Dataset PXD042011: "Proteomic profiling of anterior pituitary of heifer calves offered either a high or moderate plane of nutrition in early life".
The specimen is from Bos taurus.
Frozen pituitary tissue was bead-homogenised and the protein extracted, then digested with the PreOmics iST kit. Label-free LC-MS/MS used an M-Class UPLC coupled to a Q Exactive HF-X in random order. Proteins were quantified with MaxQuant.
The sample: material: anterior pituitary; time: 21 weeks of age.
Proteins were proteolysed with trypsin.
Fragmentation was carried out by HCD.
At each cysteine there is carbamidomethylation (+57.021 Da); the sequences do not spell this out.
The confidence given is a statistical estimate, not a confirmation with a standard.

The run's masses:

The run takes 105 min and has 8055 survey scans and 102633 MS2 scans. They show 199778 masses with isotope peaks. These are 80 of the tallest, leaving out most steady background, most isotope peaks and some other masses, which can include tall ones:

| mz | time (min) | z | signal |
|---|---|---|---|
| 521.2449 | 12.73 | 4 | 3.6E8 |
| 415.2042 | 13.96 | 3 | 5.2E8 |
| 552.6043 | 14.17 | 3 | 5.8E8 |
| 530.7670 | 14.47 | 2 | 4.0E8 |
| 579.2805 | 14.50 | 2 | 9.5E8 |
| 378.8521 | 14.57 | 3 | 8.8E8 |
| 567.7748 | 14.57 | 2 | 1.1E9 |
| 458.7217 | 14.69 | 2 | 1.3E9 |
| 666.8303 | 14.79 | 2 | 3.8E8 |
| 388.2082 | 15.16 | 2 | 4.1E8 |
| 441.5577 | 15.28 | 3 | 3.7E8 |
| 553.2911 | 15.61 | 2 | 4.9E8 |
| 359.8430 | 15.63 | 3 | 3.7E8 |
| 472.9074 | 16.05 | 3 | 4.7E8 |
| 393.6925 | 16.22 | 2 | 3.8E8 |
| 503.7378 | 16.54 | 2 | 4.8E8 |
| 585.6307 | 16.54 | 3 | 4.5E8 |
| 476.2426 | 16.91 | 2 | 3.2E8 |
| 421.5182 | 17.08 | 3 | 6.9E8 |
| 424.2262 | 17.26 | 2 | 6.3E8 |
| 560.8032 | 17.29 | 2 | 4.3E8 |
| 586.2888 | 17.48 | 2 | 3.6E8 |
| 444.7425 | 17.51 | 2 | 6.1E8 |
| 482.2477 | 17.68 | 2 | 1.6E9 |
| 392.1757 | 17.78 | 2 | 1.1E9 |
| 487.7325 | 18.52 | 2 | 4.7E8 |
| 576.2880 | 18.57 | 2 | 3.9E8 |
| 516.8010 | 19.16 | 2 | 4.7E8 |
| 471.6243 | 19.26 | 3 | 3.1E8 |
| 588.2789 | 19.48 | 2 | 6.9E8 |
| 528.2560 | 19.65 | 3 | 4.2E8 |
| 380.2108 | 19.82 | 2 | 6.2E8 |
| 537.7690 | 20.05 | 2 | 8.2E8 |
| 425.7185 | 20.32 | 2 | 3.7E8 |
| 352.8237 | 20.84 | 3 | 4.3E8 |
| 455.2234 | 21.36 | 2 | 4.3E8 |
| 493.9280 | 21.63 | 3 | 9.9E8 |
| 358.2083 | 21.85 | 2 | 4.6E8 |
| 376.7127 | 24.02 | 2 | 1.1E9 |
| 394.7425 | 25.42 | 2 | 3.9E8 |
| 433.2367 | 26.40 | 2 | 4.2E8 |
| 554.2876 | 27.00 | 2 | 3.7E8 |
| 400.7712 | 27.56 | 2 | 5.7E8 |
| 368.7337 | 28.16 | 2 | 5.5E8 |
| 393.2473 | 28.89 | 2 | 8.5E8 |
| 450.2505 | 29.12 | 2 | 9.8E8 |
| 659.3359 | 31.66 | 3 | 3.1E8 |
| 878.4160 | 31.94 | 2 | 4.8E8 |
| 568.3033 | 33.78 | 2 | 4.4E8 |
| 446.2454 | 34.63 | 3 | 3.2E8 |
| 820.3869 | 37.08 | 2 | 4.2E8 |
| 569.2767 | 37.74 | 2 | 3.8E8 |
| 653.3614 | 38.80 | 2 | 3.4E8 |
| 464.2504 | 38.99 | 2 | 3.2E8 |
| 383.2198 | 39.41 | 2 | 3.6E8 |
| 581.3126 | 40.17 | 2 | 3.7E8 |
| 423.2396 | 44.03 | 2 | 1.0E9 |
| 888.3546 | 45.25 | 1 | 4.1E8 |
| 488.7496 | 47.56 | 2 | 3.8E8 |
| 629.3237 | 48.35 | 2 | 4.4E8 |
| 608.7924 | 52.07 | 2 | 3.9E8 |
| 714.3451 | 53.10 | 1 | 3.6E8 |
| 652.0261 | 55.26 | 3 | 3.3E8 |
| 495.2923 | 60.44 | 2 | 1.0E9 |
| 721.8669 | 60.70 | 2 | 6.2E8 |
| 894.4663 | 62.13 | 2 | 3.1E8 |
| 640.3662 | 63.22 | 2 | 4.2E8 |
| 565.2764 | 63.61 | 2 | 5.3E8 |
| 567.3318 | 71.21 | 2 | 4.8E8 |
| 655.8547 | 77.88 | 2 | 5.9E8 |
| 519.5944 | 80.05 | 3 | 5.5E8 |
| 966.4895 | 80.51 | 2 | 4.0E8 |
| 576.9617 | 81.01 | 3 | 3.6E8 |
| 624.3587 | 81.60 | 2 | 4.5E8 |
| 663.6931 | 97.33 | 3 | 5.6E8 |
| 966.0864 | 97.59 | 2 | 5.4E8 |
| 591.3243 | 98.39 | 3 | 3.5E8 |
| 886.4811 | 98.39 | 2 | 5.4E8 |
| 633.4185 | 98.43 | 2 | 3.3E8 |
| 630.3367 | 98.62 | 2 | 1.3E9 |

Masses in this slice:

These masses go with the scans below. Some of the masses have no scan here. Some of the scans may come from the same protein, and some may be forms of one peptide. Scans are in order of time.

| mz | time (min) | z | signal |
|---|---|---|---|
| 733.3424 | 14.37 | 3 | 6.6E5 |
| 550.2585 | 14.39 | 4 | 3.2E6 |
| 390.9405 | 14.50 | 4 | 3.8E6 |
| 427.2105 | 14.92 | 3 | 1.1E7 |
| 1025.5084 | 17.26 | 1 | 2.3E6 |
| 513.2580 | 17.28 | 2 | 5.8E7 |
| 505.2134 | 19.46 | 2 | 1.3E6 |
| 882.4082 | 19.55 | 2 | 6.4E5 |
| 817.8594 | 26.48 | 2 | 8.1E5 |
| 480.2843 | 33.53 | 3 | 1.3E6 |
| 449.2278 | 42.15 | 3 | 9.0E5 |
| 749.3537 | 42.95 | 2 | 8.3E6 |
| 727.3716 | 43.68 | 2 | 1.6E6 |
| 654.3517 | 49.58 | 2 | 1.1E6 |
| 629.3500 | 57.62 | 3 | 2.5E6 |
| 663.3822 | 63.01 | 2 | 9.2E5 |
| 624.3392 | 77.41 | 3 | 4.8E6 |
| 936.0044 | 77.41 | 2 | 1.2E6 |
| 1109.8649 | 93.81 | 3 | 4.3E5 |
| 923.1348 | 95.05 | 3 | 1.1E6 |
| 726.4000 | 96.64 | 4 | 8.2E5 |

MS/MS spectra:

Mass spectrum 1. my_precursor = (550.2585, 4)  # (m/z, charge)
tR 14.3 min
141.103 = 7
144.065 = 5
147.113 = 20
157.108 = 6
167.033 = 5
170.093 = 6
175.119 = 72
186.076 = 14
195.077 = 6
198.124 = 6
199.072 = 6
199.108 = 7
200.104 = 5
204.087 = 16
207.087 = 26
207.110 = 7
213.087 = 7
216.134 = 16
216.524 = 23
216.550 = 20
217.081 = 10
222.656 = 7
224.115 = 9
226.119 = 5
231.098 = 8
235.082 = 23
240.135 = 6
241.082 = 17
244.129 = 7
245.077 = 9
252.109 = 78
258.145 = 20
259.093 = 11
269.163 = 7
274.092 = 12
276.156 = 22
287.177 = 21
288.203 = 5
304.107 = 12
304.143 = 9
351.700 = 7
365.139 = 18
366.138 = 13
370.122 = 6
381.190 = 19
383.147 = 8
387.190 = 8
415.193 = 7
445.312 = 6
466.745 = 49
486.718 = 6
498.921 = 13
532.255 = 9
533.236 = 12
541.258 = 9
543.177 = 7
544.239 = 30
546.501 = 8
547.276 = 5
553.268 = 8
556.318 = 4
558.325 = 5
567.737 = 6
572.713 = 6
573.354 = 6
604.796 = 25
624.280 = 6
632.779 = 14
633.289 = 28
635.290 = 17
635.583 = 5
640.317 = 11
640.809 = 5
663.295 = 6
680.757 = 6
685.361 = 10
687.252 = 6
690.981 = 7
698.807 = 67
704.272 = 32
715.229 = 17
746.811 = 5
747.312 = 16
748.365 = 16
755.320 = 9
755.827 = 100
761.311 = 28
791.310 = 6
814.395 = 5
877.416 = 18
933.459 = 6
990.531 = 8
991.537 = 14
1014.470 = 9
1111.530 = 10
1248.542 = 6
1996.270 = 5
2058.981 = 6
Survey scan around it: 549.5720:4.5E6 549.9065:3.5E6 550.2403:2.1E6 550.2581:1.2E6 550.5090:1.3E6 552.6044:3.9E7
Putative IDs: {"KDEESDSKAPPHELTEEEK": "99%"}
Source protein: Cytoplasmic dynein 1 intermediate chain 2 (DYNC1I2, Q0III3)
Fragment assignments: 147.113 is y1 | 216.134 is a2 | 226.119 is b2-H2O | 244.129 is b2 | 258.145 is y2-H2O | 276.156 is y2 | 387.190 is y3-H2O | 486.718 is b9-H2O++ | 498.921 is y13+++ | 544.239 is b10++ | 604.796 is y10++ | 635.290 is y5 | 640.317 is y11++ | 687.252 is b6-NH3 | 704.272 is b6 | 748.365 is y6 | 791.310 is b7 | 877.416 is y7 | 1014.470 is y8 | 1111.530 is y9

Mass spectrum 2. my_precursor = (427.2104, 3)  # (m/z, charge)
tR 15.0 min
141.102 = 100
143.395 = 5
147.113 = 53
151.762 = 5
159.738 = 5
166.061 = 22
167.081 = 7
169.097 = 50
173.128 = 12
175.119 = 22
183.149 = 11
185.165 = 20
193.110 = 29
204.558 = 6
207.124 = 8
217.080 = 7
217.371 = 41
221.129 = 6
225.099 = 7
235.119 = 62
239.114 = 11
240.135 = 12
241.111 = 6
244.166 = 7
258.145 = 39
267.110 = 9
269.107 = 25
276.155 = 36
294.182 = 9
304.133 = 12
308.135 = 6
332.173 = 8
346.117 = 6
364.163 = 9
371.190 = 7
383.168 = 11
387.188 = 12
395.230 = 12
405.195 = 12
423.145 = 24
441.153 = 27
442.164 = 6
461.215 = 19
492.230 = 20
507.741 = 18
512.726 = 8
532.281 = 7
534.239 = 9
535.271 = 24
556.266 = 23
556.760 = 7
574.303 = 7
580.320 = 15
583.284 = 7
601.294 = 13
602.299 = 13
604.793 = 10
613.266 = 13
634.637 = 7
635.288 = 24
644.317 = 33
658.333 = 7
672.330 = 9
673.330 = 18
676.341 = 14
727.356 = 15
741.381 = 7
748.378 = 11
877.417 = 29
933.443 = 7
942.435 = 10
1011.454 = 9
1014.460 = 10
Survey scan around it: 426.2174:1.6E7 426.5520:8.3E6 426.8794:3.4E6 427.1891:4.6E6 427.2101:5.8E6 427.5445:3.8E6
Against scan 1, the neutral mass is about 918.40 Da lighter. Recurring here: that scan's y1, y2, y5, y6, y7, y8 and y10++.
Putative IDs: {"APPHELTEEEK": "99%"}
Source protein: Cytoplasmic dynein 1 intermediate chain 2 (DYNC1I2, Q0III3)
Fragment assignments: 141.102 is a2 | 147.113 is y1 | 169.097 is b2 | 258.145 is y2-H2O | 276.155 is y2 | 332.173 is internal PPH | 364.163 is internal PHE | 387.188 is y3-H2O | 405.195 is y3 | 461.215 is internal PPHE | 507.741 is y8++ | 534.239 is y4 | 556.266 is y9++ | 604.793 is y10++ | 635.288 is y5 | 748.378 is y6 | 877.417 is y7 | 1014.460 is y8

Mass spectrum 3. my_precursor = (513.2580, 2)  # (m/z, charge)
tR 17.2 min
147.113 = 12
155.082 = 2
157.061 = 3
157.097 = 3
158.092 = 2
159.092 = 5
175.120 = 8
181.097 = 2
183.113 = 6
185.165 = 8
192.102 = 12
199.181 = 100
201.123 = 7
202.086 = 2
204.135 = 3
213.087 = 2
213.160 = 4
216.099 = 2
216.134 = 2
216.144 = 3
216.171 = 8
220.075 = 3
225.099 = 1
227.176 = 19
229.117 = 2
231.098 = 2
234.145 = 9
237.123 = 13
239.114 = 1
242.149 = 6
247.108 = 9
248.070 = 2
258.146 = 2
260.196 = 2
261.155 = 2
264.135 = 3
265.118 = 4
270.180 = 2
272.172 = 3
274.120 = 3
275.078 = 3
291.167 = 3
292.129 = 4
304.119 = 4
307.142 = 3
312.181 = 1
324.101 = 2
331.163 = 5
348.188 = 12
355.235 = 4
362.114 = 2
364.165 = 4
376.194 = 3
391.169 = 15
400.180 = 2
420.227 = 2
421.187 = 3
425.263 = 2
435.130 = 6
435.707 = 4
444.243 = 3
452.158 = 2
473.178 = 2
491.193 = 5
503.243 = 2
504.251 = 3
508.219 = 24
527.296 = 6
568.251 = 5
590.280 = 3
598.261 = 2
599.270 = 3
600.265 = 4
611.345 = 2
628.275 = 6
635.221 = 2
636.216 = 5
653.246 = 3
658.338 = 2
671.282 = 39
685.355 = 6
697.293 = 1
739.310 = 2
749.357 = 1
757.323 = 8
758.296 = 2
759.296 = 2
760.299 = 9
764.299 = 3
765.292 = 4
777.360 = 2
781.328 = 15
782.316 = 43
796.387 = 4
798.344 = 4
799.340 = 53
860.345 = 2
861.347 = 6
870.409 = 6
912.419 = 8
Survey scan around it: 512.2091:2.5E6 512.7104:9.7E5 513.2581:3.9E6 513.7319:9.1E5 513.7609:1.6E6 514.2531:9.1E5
Putative IDs: {"LIQYCNSK": "99%"}
Source protein: Aldo-keto reductase family 1 member B1 (AKR1B1, P16116)
Fragment assignments: 147.113 is y1 | 199.181 is a2 | 216.134 is y2-H2O | 227.176 is b2 | 234.145 is y2 | 242.149 is internal IQ | 264.135 is internal QY-CO | 292.129 is internal QY | 324.101 is internal YC | 331.163 is y3-NH3 | 348.188 is y3 | 355.235 is b3 | 362.114 is internal CNS | 391.169 is y6-H2O++ | 452.158 is internal QYC | 491.193 is y4-NH3 | 504.251 is precursor-H2O++ | 508.219 is y4 | 671.282 is y5 | 781.328 is y6-H2O | 782.316 is y6-NH3 | 799.340 is y6 | 912.419 is y7

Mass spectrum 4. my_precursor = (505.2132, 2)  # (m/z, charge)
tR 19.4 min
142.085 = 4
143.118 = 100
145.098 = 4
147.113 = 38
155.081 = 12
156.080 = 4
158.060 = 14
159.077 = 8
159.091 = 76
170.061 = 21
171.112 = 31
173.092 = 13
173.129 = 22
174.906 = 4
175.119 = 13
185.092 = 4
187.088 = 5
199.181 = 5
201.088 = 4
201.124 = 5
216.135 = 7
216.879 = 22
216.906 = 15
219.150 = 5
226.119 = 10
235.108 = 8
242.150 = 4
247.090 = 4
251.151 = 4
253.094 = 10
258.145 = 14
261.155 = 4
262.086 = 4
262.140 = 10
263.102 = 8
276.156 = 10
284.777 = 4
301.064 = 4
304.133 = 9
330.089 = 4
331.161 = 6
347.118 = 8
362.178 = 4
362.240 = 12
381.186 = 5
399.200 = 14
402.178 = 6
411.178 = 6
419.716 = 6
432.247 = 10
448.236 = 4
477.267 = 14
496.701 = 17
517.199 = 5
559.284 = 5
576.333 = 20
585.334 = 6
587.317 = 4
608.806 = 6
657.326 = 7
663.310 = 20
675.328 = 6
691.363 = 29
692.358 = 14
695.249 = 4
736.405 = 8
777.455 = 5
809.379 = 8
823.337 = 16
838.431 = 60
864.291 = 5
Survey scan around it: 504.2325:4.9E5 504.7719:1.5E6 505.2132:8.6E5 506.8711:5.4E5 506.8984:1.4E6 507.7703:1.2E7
Putative IDs: {"WCTYHDK": "95%"}
Source protein: Aldo-keto reductase family 1 member B1 (AKR1B1, P16116)
Fragment assignments: 147.113 is y1 | 159.091 is W immonium | 262.140 is y2 | 347.118 is b2 | 381.186 is y3-H2O | 399.200 is y3 | 402.178 is internal TYH | 496.701 is precursor-NH3++ | 663.310 is y5 | 823.337 is y6

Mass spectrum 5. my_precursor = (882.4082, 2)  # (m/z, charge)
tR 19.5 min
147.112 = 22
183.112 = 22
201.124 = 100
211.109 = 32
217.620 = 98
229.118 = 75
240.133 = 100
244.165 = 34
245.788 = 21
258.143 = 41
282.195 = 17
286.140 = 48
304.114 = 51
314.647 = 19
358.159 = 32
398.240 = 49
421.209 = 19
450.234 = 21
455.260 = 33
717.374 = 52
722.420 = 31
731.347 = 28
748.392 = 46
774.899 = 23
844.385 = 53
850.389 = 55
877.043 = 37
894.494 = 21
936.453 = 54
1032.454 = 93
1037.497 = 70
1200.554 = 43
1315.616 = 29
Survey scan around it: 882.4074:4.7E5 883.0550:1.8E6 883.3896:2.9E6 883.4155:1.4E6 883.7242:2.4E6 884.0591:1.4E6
Putative IDs: {"VEGYNYTGMGNSTNKK with an M+1 precursor": "90%"}
Source protein: ATP-dependent RNA helicase A (DHX9, Q28141)
Fragment assignments: 147.112 is y1 | 201.124 is a2 | 211.109 is b2-H2O | 229.118 is b2 | 258.143 is a3 | 286.140 is b3 | 748.392 is y7 | 936.453 is y9 | 1037.497 is y10 | 1200.554 is y11

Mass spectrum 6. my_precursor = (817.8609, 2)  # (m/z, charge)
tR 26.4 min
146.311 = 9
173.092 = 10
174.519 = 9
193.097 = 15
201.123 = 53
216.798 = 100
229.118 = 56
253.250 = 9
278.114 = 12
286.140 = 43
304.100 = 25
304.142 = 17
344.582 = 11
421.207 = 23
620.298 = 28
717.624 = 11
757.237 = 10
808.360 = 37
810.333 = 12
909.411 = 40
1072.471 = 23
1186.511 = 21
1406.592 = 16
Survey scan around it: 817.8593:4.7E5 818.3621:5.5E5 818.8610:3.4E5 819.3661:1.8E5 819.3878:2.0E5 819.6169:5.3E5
Putative IDs: {"VEGYNYTGMGNSTNK": "99%"}
Source protein: ATP-dependent RNA helicase A (DHX9, Q28141)
Fragment assignments: 201.123 is a2 | 229.118 is b2 | 278.114 is internal YN | 286.140 is b3 | 620.298 is y6 | 808.360 is y8 | 810.333 is b7-NH3 | 909.411 is y9 | 1072.471 is y10 | 1186.511 is y11 | 1406.592 is y13

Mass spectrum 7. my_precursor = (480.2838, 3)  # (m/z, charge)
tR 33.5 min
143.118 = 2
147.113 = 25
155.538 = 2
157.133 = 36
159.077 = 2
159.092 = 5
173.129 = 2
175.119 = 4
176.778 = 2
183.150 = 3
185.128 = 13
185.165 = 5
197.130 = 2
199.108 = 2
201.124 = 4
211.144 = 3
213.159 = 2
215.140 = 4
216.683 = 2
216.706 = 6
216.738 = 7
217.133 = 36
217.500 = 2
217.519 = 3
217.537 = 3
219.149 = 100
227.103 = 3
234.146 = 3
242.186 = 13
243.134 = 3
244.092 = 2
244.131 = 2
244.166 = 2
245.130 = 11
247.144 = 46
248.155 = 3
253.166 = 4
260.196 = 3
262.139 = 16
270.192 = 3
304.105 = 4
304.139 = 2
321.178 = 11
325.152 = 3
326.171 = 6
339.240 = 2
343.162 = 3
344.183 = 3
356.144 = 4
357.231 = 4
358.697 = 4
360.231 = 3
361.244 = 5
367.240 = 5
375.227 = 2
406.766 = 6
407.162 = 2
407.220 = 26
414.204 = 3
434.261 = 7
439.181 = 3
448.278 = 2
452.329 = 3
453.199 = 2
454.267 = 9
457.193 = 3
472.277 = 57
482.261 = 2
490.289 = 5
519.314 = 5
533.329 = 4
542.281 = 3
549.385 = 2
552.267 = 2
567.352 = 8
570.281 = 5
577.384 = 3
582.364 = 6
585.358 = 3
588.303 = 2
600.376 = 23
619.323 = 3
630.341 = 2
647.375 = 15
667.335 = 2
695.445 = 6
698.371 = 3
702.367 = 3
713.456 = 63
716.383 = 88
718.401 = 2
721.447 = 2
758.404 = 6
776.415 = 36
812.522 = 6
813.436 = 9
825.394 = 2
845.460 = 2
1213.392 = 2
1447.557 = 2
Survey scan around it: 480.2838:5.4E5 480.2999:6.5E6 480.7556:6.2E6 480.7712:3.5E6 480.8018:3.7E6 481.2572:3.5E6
Putative IDs: {"LRPPLSGAQASITK": "90%"}
Source protein: Protein deacetylase HDAC6 (HDAC6, A0A3Q1MFK1)
Fragment assignments: 147.113 is y1 | 175.119 is b3-H2O++ | 253.166 is b2-NH3 | 270.192 is b2 | 361.244 is y3 | 367.240 is b3 | 448.278 is y4 | 519.314 is y5 | 549.385 is a5 | 577.384 is b5 | 630.341 is y6-NH3 | 647.375 is y6 | 718.401 is y7 | 721.447 is b7 | 758.404 is y8-NH3

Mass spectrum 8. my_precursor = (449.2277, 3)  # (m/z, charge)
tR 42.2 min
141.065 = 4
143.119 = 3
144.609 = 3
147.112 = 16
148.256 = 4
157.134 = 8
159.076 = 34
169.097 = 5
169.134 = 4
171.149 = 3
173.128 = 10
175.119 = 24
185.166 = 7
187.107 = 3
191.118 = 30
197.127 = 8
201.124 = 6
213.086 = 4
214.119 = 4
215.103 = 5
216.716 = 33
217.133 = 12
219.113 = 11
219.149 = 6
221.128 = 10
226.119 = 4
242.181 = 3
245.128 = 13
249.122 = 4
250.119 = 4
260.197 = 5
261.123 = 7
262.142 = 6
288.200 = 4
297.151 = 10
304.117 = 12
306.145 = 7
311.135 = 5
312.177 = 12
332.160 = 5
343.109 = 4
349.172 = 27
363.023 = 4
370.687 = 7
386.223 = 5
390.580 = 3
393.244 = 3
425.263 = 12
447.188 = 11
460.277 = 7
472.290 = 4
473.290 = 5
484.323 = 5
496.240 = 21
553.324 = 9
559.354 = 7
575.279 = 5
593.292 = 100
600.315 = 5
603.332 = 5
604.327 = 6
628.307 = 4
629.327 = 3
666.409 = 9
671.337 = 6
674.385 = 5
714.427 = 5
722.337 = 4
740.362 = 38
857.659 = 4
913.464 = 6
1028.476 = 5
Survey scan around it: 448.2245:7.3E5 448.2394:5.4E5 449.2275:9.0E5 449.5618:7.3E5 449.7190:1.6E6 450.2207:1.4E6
Putative IDs: {"AFVDSCLQLHR": "99%"}
Source protein: Long-chain specific acyl-CoA dehydrogenase, mitochondrial (ACADL, A0AAA9U0U6)
Fragment assignments: 175.119 is y1 | 191.118 is a2 | 219.113 is b2 | 312.177 is y2 | 425.263 is y3 | 553.324 is y4 | 666.409 is y5 | 913.464 is y7 | 1028.476 is y8
Likely interfering peptide: SAFPFSDK, charge 2, m/z 449.72; its peaks: 147.112 is y1 | 159.076 is b2 | 262.142 is y2 | 306.145 is b3 | 349.172 is y3 | 496.240 is y4 | 593.292 is y5 | 740.362 is y6

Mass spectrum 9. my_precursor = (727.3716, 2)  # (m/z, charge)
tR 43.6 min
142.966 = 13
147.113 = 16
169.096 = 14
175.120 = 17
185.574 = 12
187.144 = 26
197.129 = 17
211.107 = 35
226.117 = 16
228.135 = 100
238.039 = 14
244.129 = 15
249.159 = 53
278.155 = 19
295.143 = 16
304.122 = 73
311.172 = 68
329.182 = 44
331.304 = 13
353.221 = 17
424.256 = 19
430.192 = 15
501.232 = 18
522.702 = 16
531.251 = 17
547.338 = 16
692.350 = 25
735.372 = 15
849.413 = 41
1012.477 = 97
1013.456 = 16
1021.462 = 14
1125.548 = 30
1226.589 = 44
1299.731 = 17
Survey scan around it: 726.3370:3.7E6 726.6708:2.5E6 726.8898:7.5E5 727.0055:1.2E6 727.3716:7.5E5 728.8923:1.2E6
Putative IDs: {"VQTIYGGTNEIMK": "99%"}
Source protein: Long-chain specific acyl-CoA dehydrogenase, mitochondrial (ACADL, A0AAA9U0U6)
Fragment assignments: 147.113 is y1 | 211.107 is b2-NH3 | 228.135 is b2 | 278.155 is y2 | 311.172 is b3-H2O | 329.182 is b3 | 424.256 is b4-H2O | 735.372 is y6 | 849.413 is y8 | 1012.477 is y9 | 1125.548 is y10 | 1226.589 is y11

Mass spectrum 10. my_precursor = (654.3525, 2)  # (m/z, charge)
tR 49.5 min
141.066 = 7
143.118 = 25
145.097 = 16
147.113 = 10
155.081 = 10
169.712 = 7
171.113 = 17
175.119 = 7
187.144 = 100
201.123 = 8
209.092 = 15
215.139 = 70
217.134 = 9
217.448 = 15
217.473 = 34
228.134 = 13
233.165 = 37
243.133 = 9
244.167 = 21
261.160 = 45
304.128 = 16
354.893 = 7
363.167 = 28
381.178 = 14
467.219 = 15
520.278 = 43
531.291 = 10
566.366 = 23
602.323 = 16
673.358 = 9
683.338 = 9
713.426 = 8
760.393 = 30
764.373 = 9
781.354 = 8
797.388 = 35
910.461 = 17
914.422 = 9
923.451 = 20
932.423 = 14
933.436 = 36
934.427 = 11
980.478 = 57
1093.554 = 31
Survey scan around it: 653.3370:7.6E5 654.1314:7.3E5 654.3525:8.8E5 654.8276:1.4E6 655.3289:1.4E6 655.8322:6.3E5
Putative IDs: {"TLIGYSAAELNR": "99%"}
Source protein: GA-binding protein alpha chain (GABPA, Q0VC98)
Fragment assignments: 175.119 is y1 | 187.144 is a2 | 215.139 is b2 | 531.291 is y4 | 602.323 is y5 | 673.358 is y6 | 760.393 is y7 | 923.451 is y8 | 980.478 is y9 | 1093.554 is y10

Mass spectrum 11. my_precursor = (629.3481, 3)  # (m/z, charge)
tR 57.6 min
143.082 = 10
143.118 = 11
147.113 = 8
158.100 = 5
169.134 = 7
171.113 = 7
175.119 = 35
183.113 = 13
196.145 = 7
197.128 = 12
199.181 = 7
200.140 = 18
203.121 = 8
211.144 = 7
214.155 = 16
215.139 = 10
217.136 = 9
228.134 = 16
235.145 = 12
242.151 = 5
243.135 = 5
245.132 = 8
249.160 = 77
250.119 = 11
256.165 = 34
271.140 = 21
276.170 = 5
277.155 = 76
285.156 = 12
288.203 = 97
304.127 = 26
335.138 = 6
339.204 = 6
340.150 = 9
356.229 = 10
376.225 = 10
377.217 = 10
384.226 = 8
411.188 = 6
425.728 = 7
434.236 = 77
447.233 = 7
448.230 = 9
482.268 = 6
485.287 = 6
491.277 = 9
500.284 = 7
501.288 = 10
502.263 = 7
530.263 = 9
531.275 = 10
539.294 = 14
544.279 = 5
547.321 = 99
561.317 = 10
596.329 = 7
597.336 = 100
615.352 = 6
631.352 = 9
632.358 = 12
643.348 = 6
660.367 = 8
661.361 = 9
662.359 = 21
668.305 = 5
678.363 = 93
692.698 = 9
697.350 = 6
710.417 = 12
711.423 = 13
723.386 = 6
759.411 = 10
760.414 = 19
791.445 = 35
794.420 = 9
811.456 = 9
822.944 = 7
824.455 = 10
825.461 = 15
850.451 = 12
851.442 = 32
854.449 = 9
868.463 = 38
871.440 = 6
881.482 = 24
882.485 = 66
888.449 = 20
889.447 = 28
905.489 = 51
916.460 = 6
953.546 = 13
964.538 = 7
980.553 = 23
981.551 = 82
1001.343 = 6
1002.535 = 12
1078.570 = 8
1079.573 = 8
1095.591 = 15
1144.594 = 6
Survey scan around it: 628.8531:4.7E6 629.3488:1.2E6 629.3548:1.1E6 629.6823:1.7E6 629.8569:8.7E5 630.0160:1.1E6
Putative IDs: {"QISRPSAAGINLMIGTTR": "99%"}
Source protein: ATP-dependent RNA helicase A (DHX9, Q28141)
Fragment assignments: 175.119 is y1 | 214.155 is a2 | 242.151 is b2 | 276.170 is y2 | 285.156 is internal GIN | 377.217 is y3 | 425.728 is b9-H2O++ | 434.236 is y4 | 482.268 is b10-H2O++ | 485.287 is b4 | 491.277 is b10++ | 539.294 is b11-H2O++ | 547.321 is y5 | 596.329 is b12-NH3++ | 661.361 is b13-H2O++ | 678.363 is y6 | 723.386 is b7-NH3 | 791.445 is y7 | 794.420 is b8-NH3 | 822.944 is y16++ | 850.451 is b9-H2O | 851.442 is b9-NH3 | 868.463 is b9 | 905.489 is y8 | 981.551 is b10 | 1078.570 is b11-NH3 | 1079.573 is b11-NH3 isotope | 1095.591 is b11
Likely interfering peptide: IYVGNLPPDIR, charge 2, m/z 628.85; its peaks: 277.155 is b2 | 288.203 is y2 | 376.225 is b3 | 500.284 is y4 | 597.336 is y5 | 710.417 is y6 | 881.482 is y8 | 980.553 is y9

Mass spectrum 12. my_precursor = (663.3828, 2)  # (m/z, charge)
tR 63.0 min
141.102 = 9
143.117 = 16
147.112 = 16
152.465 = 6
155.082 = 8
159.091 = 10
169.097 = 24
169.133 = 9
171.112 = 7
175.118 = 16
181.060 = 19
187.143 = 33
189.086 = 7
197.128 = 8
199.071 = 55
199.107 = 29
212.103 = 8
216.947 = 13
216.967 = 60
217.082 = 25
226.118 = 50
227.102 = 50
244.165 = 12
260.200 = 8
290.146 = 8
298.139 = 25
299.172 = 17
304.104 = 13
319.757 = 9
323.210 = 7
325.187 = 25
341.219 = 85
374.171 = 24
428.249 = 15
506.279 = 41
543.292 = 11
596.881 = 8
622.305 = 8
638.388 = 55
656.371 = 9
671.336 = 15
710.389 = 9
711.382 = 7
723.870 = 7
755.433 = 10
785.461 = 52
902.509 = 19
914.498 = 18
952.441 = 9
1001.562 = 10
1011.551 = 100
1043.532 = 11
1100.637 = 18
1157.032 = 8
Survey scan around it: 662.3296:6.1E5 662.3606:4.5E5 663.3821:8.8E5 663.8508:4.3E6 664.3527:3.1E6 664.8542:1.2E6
Putative IDs: unknown
Seems to contain ions of: ESVPEFPLSPPK, charge 2, m/z 663.85; its peaks: 147.112 is y1 | 217.082 is b2 | 244.165 is y2 | 341.219 is y3 | 428.249 is y4 | 638.388 is y6 | 785.461 is y7 | 914.498 is y8 | 1011.551 is y9

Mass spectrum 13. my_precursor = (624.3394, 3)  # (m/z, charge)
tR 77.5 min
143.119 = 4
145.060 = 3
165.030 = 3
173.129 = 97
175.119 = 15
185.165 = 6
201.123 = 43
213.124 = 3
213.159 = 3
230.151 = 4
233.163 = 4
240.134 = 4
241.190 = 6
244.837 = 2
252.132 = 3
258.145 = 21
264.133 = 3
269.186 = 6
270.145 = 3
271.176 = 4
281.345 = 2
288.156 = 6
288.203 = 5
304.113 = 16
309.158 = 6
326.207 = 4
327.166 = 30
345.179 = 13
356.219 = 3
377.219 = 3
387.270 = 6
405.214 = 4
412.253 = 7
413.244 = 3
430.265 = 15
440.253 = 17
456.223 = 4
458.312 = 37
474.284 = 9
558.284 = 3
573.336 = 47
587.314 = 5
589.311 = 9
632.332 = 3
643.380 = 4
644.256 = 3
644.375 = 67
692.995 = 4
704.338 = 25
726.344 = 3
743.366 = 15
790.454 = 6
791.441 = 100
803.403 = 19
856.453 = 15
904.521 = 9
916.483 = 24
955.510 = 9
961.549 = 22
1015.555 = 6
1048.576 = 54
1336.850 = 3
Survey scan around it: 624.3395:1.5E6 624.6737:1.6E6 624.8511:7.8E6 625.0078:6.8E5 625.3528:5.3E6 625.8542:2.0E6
Putative IDs: {"KVQSDGQLVLVDDWIR": "99%"}
Source protein: ATP-dependent RNA helicase A (DHX9, Q28141)
Fragment assignments: 175.119 is y1 | 271.176 is y2-NH3 | 288.203 is y2 | 474.284 is y3 | 558.284 is b5 | 589.311 is y4 | 704.338 is y5 | 726.344 is b7-NH3 | 743.366 is b7 | 803.403 is y6 | 856.453 is b8 | 916.483 is y7 | 955.510 is b9 | 1015.555 is y8

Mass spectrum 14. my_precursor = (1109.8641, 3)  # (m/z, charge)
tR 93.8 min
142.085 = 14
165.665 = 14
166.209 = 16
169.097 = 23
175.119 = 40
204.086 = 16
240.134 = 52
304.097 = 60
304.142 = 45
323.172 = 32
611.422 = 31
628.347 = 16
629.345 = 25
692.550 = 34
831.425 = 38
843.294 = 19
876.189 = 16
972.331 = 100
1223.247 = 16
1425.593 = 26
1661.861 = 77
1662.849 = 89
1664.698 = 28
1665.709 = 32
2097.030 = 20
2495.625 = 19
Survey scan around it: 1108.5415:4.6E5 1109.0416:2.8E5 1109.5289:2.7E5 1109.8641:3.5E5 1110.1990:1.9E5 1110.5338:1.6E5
Putative IDs: {"DCGAHCAAEPGVSLPAAPGPDSGPGAWEPLLLR with an M+2 precursor": "60%", "anything else": "40%"}
Source protein: procollagen-proline 3-dioxygenase (P3H3, A0AAA9T1J2), if the peptide is right
Fragment assignments: 175.119 is y1 | 240.134 is internal PAA | 323.172 is internal APGP | 611.422 is y5 | 831.425 is y16++ | 843.294 is b8 | 972.331 is b9 | 1425.593 is b14 | 1661.861 is y16 | 1664.698 is b17 | 1665.709 is b17 isotope

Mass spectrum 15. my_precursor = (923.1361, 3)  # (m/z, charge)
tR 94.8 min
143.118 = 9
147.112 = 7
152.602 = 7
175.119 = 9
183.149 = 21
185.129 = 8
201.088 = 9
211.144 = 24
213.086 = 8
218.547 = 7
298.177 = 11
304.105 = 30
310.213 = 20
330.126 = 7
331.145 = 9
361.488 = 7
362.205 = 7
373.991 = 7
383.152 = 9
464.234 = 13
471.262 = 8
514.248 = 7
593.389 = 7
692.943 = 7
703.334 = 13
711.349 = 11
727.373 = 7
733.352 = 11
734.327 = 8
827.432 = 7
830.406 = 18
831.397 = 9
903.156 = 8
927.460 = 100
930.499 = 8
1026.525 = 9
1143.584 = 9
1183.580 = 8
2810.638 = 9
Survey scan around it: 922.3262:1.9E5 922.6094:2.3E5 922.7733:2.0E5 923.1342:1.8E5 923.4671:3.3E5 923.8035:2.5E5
Putative IDs: {"EAEALLQSMGLTAESPIVPPPMSPSSK": "90%"}
Source protein: Cytoplasmic dynein 1 intermediate chain 2 (DYNC1I2, Q0III3)
Fragment assignments: 147.112 is y1 | 183.149 is internal PI-CO | 185.129 is internal AL | 201.088 is b2 | 211.144 is internal PI | 298.177 is internal SPI | 310.213 is internal PIV | 330.126 is b3 | 383.152 is b4-H2O | 464.234 is y9++ | 514.248 is b5 | 733.352 is y7 | 830.406 is y8 | 927.460 is y9 | 1026.525 is y10 | 1143.584 is b11

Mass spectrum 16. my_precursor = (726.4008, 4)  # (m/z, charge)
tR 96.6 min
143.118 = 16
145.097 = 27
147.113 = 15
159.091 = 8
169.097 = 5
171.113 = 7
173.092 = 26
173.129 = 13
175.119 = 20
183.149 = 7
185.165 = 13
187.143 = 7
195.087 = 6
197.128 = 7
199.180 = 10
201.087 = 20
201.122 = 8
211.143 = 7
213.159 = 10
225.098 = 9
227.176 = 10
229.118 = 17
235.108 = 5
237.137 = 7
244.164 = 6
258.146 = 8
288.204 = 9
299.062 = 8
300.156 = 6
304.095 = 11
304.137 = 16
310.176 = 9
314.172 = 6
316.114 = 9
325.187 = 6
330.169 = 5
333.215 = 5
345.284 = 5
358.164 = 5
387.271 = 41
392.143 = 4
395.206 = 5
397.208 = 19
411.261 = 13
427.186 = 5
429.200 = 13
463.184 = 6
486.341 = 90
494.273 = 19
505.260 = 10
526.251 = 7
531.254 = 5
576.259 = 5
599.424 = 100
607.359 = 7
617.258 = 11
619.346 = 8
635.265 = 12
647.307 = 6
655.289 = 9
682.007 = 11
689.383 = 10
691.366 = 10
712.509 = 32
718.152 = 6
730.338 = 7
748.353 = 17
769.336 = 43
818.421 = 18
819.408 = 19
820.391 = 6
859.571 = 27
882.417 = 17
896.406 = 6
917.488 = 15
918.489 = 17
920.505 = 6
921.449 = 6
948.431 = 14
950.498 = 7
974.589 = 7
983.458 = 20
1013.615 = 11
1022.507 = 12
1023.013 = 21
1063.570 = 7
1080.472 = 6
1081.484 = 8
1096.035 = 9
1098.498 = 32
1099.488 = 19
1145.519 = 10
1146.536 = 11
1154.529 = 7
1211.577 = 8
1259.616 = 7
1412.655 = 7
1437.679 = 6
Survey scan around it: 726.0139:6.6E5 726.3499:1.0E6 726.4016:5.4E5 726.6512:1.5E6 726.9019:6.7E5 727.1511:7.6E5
Putative IDs: {"GISHVIVDEIHERDINTDFLLVVLR": "99%"}
Source protein: ATP-dependent RNA helicase A (DHX9, Q28141)
Fragment assignments: 143.118 is a2 | 171.113 is b2 | 175.119 is y1 | 258.146 is b3 | 288.204 is y2 | 387.271 is y3 | 395.206 is b4 | 486.341 is y4 | 494.273 is b5 | 599.424 is y5 | 607.359 is b6 | 682.007 is b18+++ | 712.509 is y6 | 859.571 is y7 | 920.505 is y15++ | 950.498 is b9 | 974.589 is y8 | 1022.507 is b18++ | 1023.013 is b18++ isotope | 1063.570 is b10 | 1096.035 is b19++

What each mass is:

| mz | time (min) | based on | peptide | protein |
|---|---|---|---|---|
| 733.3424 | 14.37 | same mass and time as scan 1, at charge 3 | KDEESDSKAPPHELTEEEK | DYNC1I2 |
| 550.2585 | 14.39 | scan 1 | KDEESDSKAPPHELTEEEK | DYNC1I2 |
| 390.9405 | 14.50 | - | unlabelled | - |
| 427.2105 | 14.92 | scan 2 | APPHELTEEEK | DYNC1I2 |
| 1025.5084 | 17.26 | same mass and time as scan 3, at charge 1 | LIQYCNSK | AKR1B1 |
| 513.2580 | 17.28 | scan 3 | LIQYCNSK | AKR1B1 |
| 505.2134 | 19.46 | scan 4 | WCTYHDK | AKR1B1 |
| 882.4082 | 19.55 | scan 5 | VEGYNYTGMGNSTNKK with an M+1 precursor | DHX9 |
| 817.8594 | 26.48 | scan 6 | VEGYNYTGMGNSTNK | DHX9 |
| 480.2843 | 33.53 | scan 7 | LRPPLSGAQASITK | HDAC6 |
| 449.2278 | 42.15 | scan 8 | AFVDSCLQLHR | ACADL |
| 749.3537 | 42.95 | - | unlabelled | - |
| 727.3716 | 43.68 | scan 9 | VQTIYGGTNEIMK | ACADL |
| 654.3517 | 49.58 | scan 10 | TLIGYSAAELNR | GABPA |
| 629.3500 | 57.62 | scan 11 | QISRPSAAGINLMIGTTR | DHX9 |
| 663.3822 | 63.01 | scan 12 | unlabelled | - |
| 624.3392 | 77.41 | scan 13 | KVQSDGQLVLVDDWIR | DHX9 |
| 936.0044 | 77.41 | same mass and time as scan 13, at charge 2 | KVQSDGQLVLVDDWIR | DHX9 |
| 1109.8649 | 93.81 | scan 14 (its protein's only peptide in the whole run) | DCGAHCAAEPGVSLPAAPGPDSGPGAWEPLLLR with an M+2 precursor (uncertain) | P3H3, if the peptide is right (rests on one peptide) |
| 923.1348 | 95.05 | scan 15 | EAEALLQSMGLTAESPIVPPPMSPSSK | DYNC1I2 |
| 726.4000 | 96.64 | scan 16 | GISHVIVDEIHERDINTDFLLVVLR | DHX9 |

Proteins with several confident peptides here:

- Scans 1, 2 and 15: 3 peptides of Cytoplasmic dynein 1 intermediate chain 2 (DYNC1I2, Q0III3). These scans cover residues 59-85 and 169-187 of its 612 residues.
- Scans 3 and 4: 2 peptides of Aldo-keto reductase family 1 member B1 (AKR1B1, P16116). These scans cover residues 79-85 and 195-202 of its 315 residues.
- Scans 5, 6, 11, 13 and 16: 5 peptides of ATP-dependent RNA helicase A (DHX9, Q28141). These scans cover residues 40-55, 501-525, 1071-1086 and 1134-1151 of its 1287 residues.
- Scans 8 and 9: 2 peptides of Long-chain specific acyl-CoA dehydrogenase, mitochondrial (ACADL, A0AAA9U0U6). These scans cover residues 349-359 and 410-422 of its 433 residues.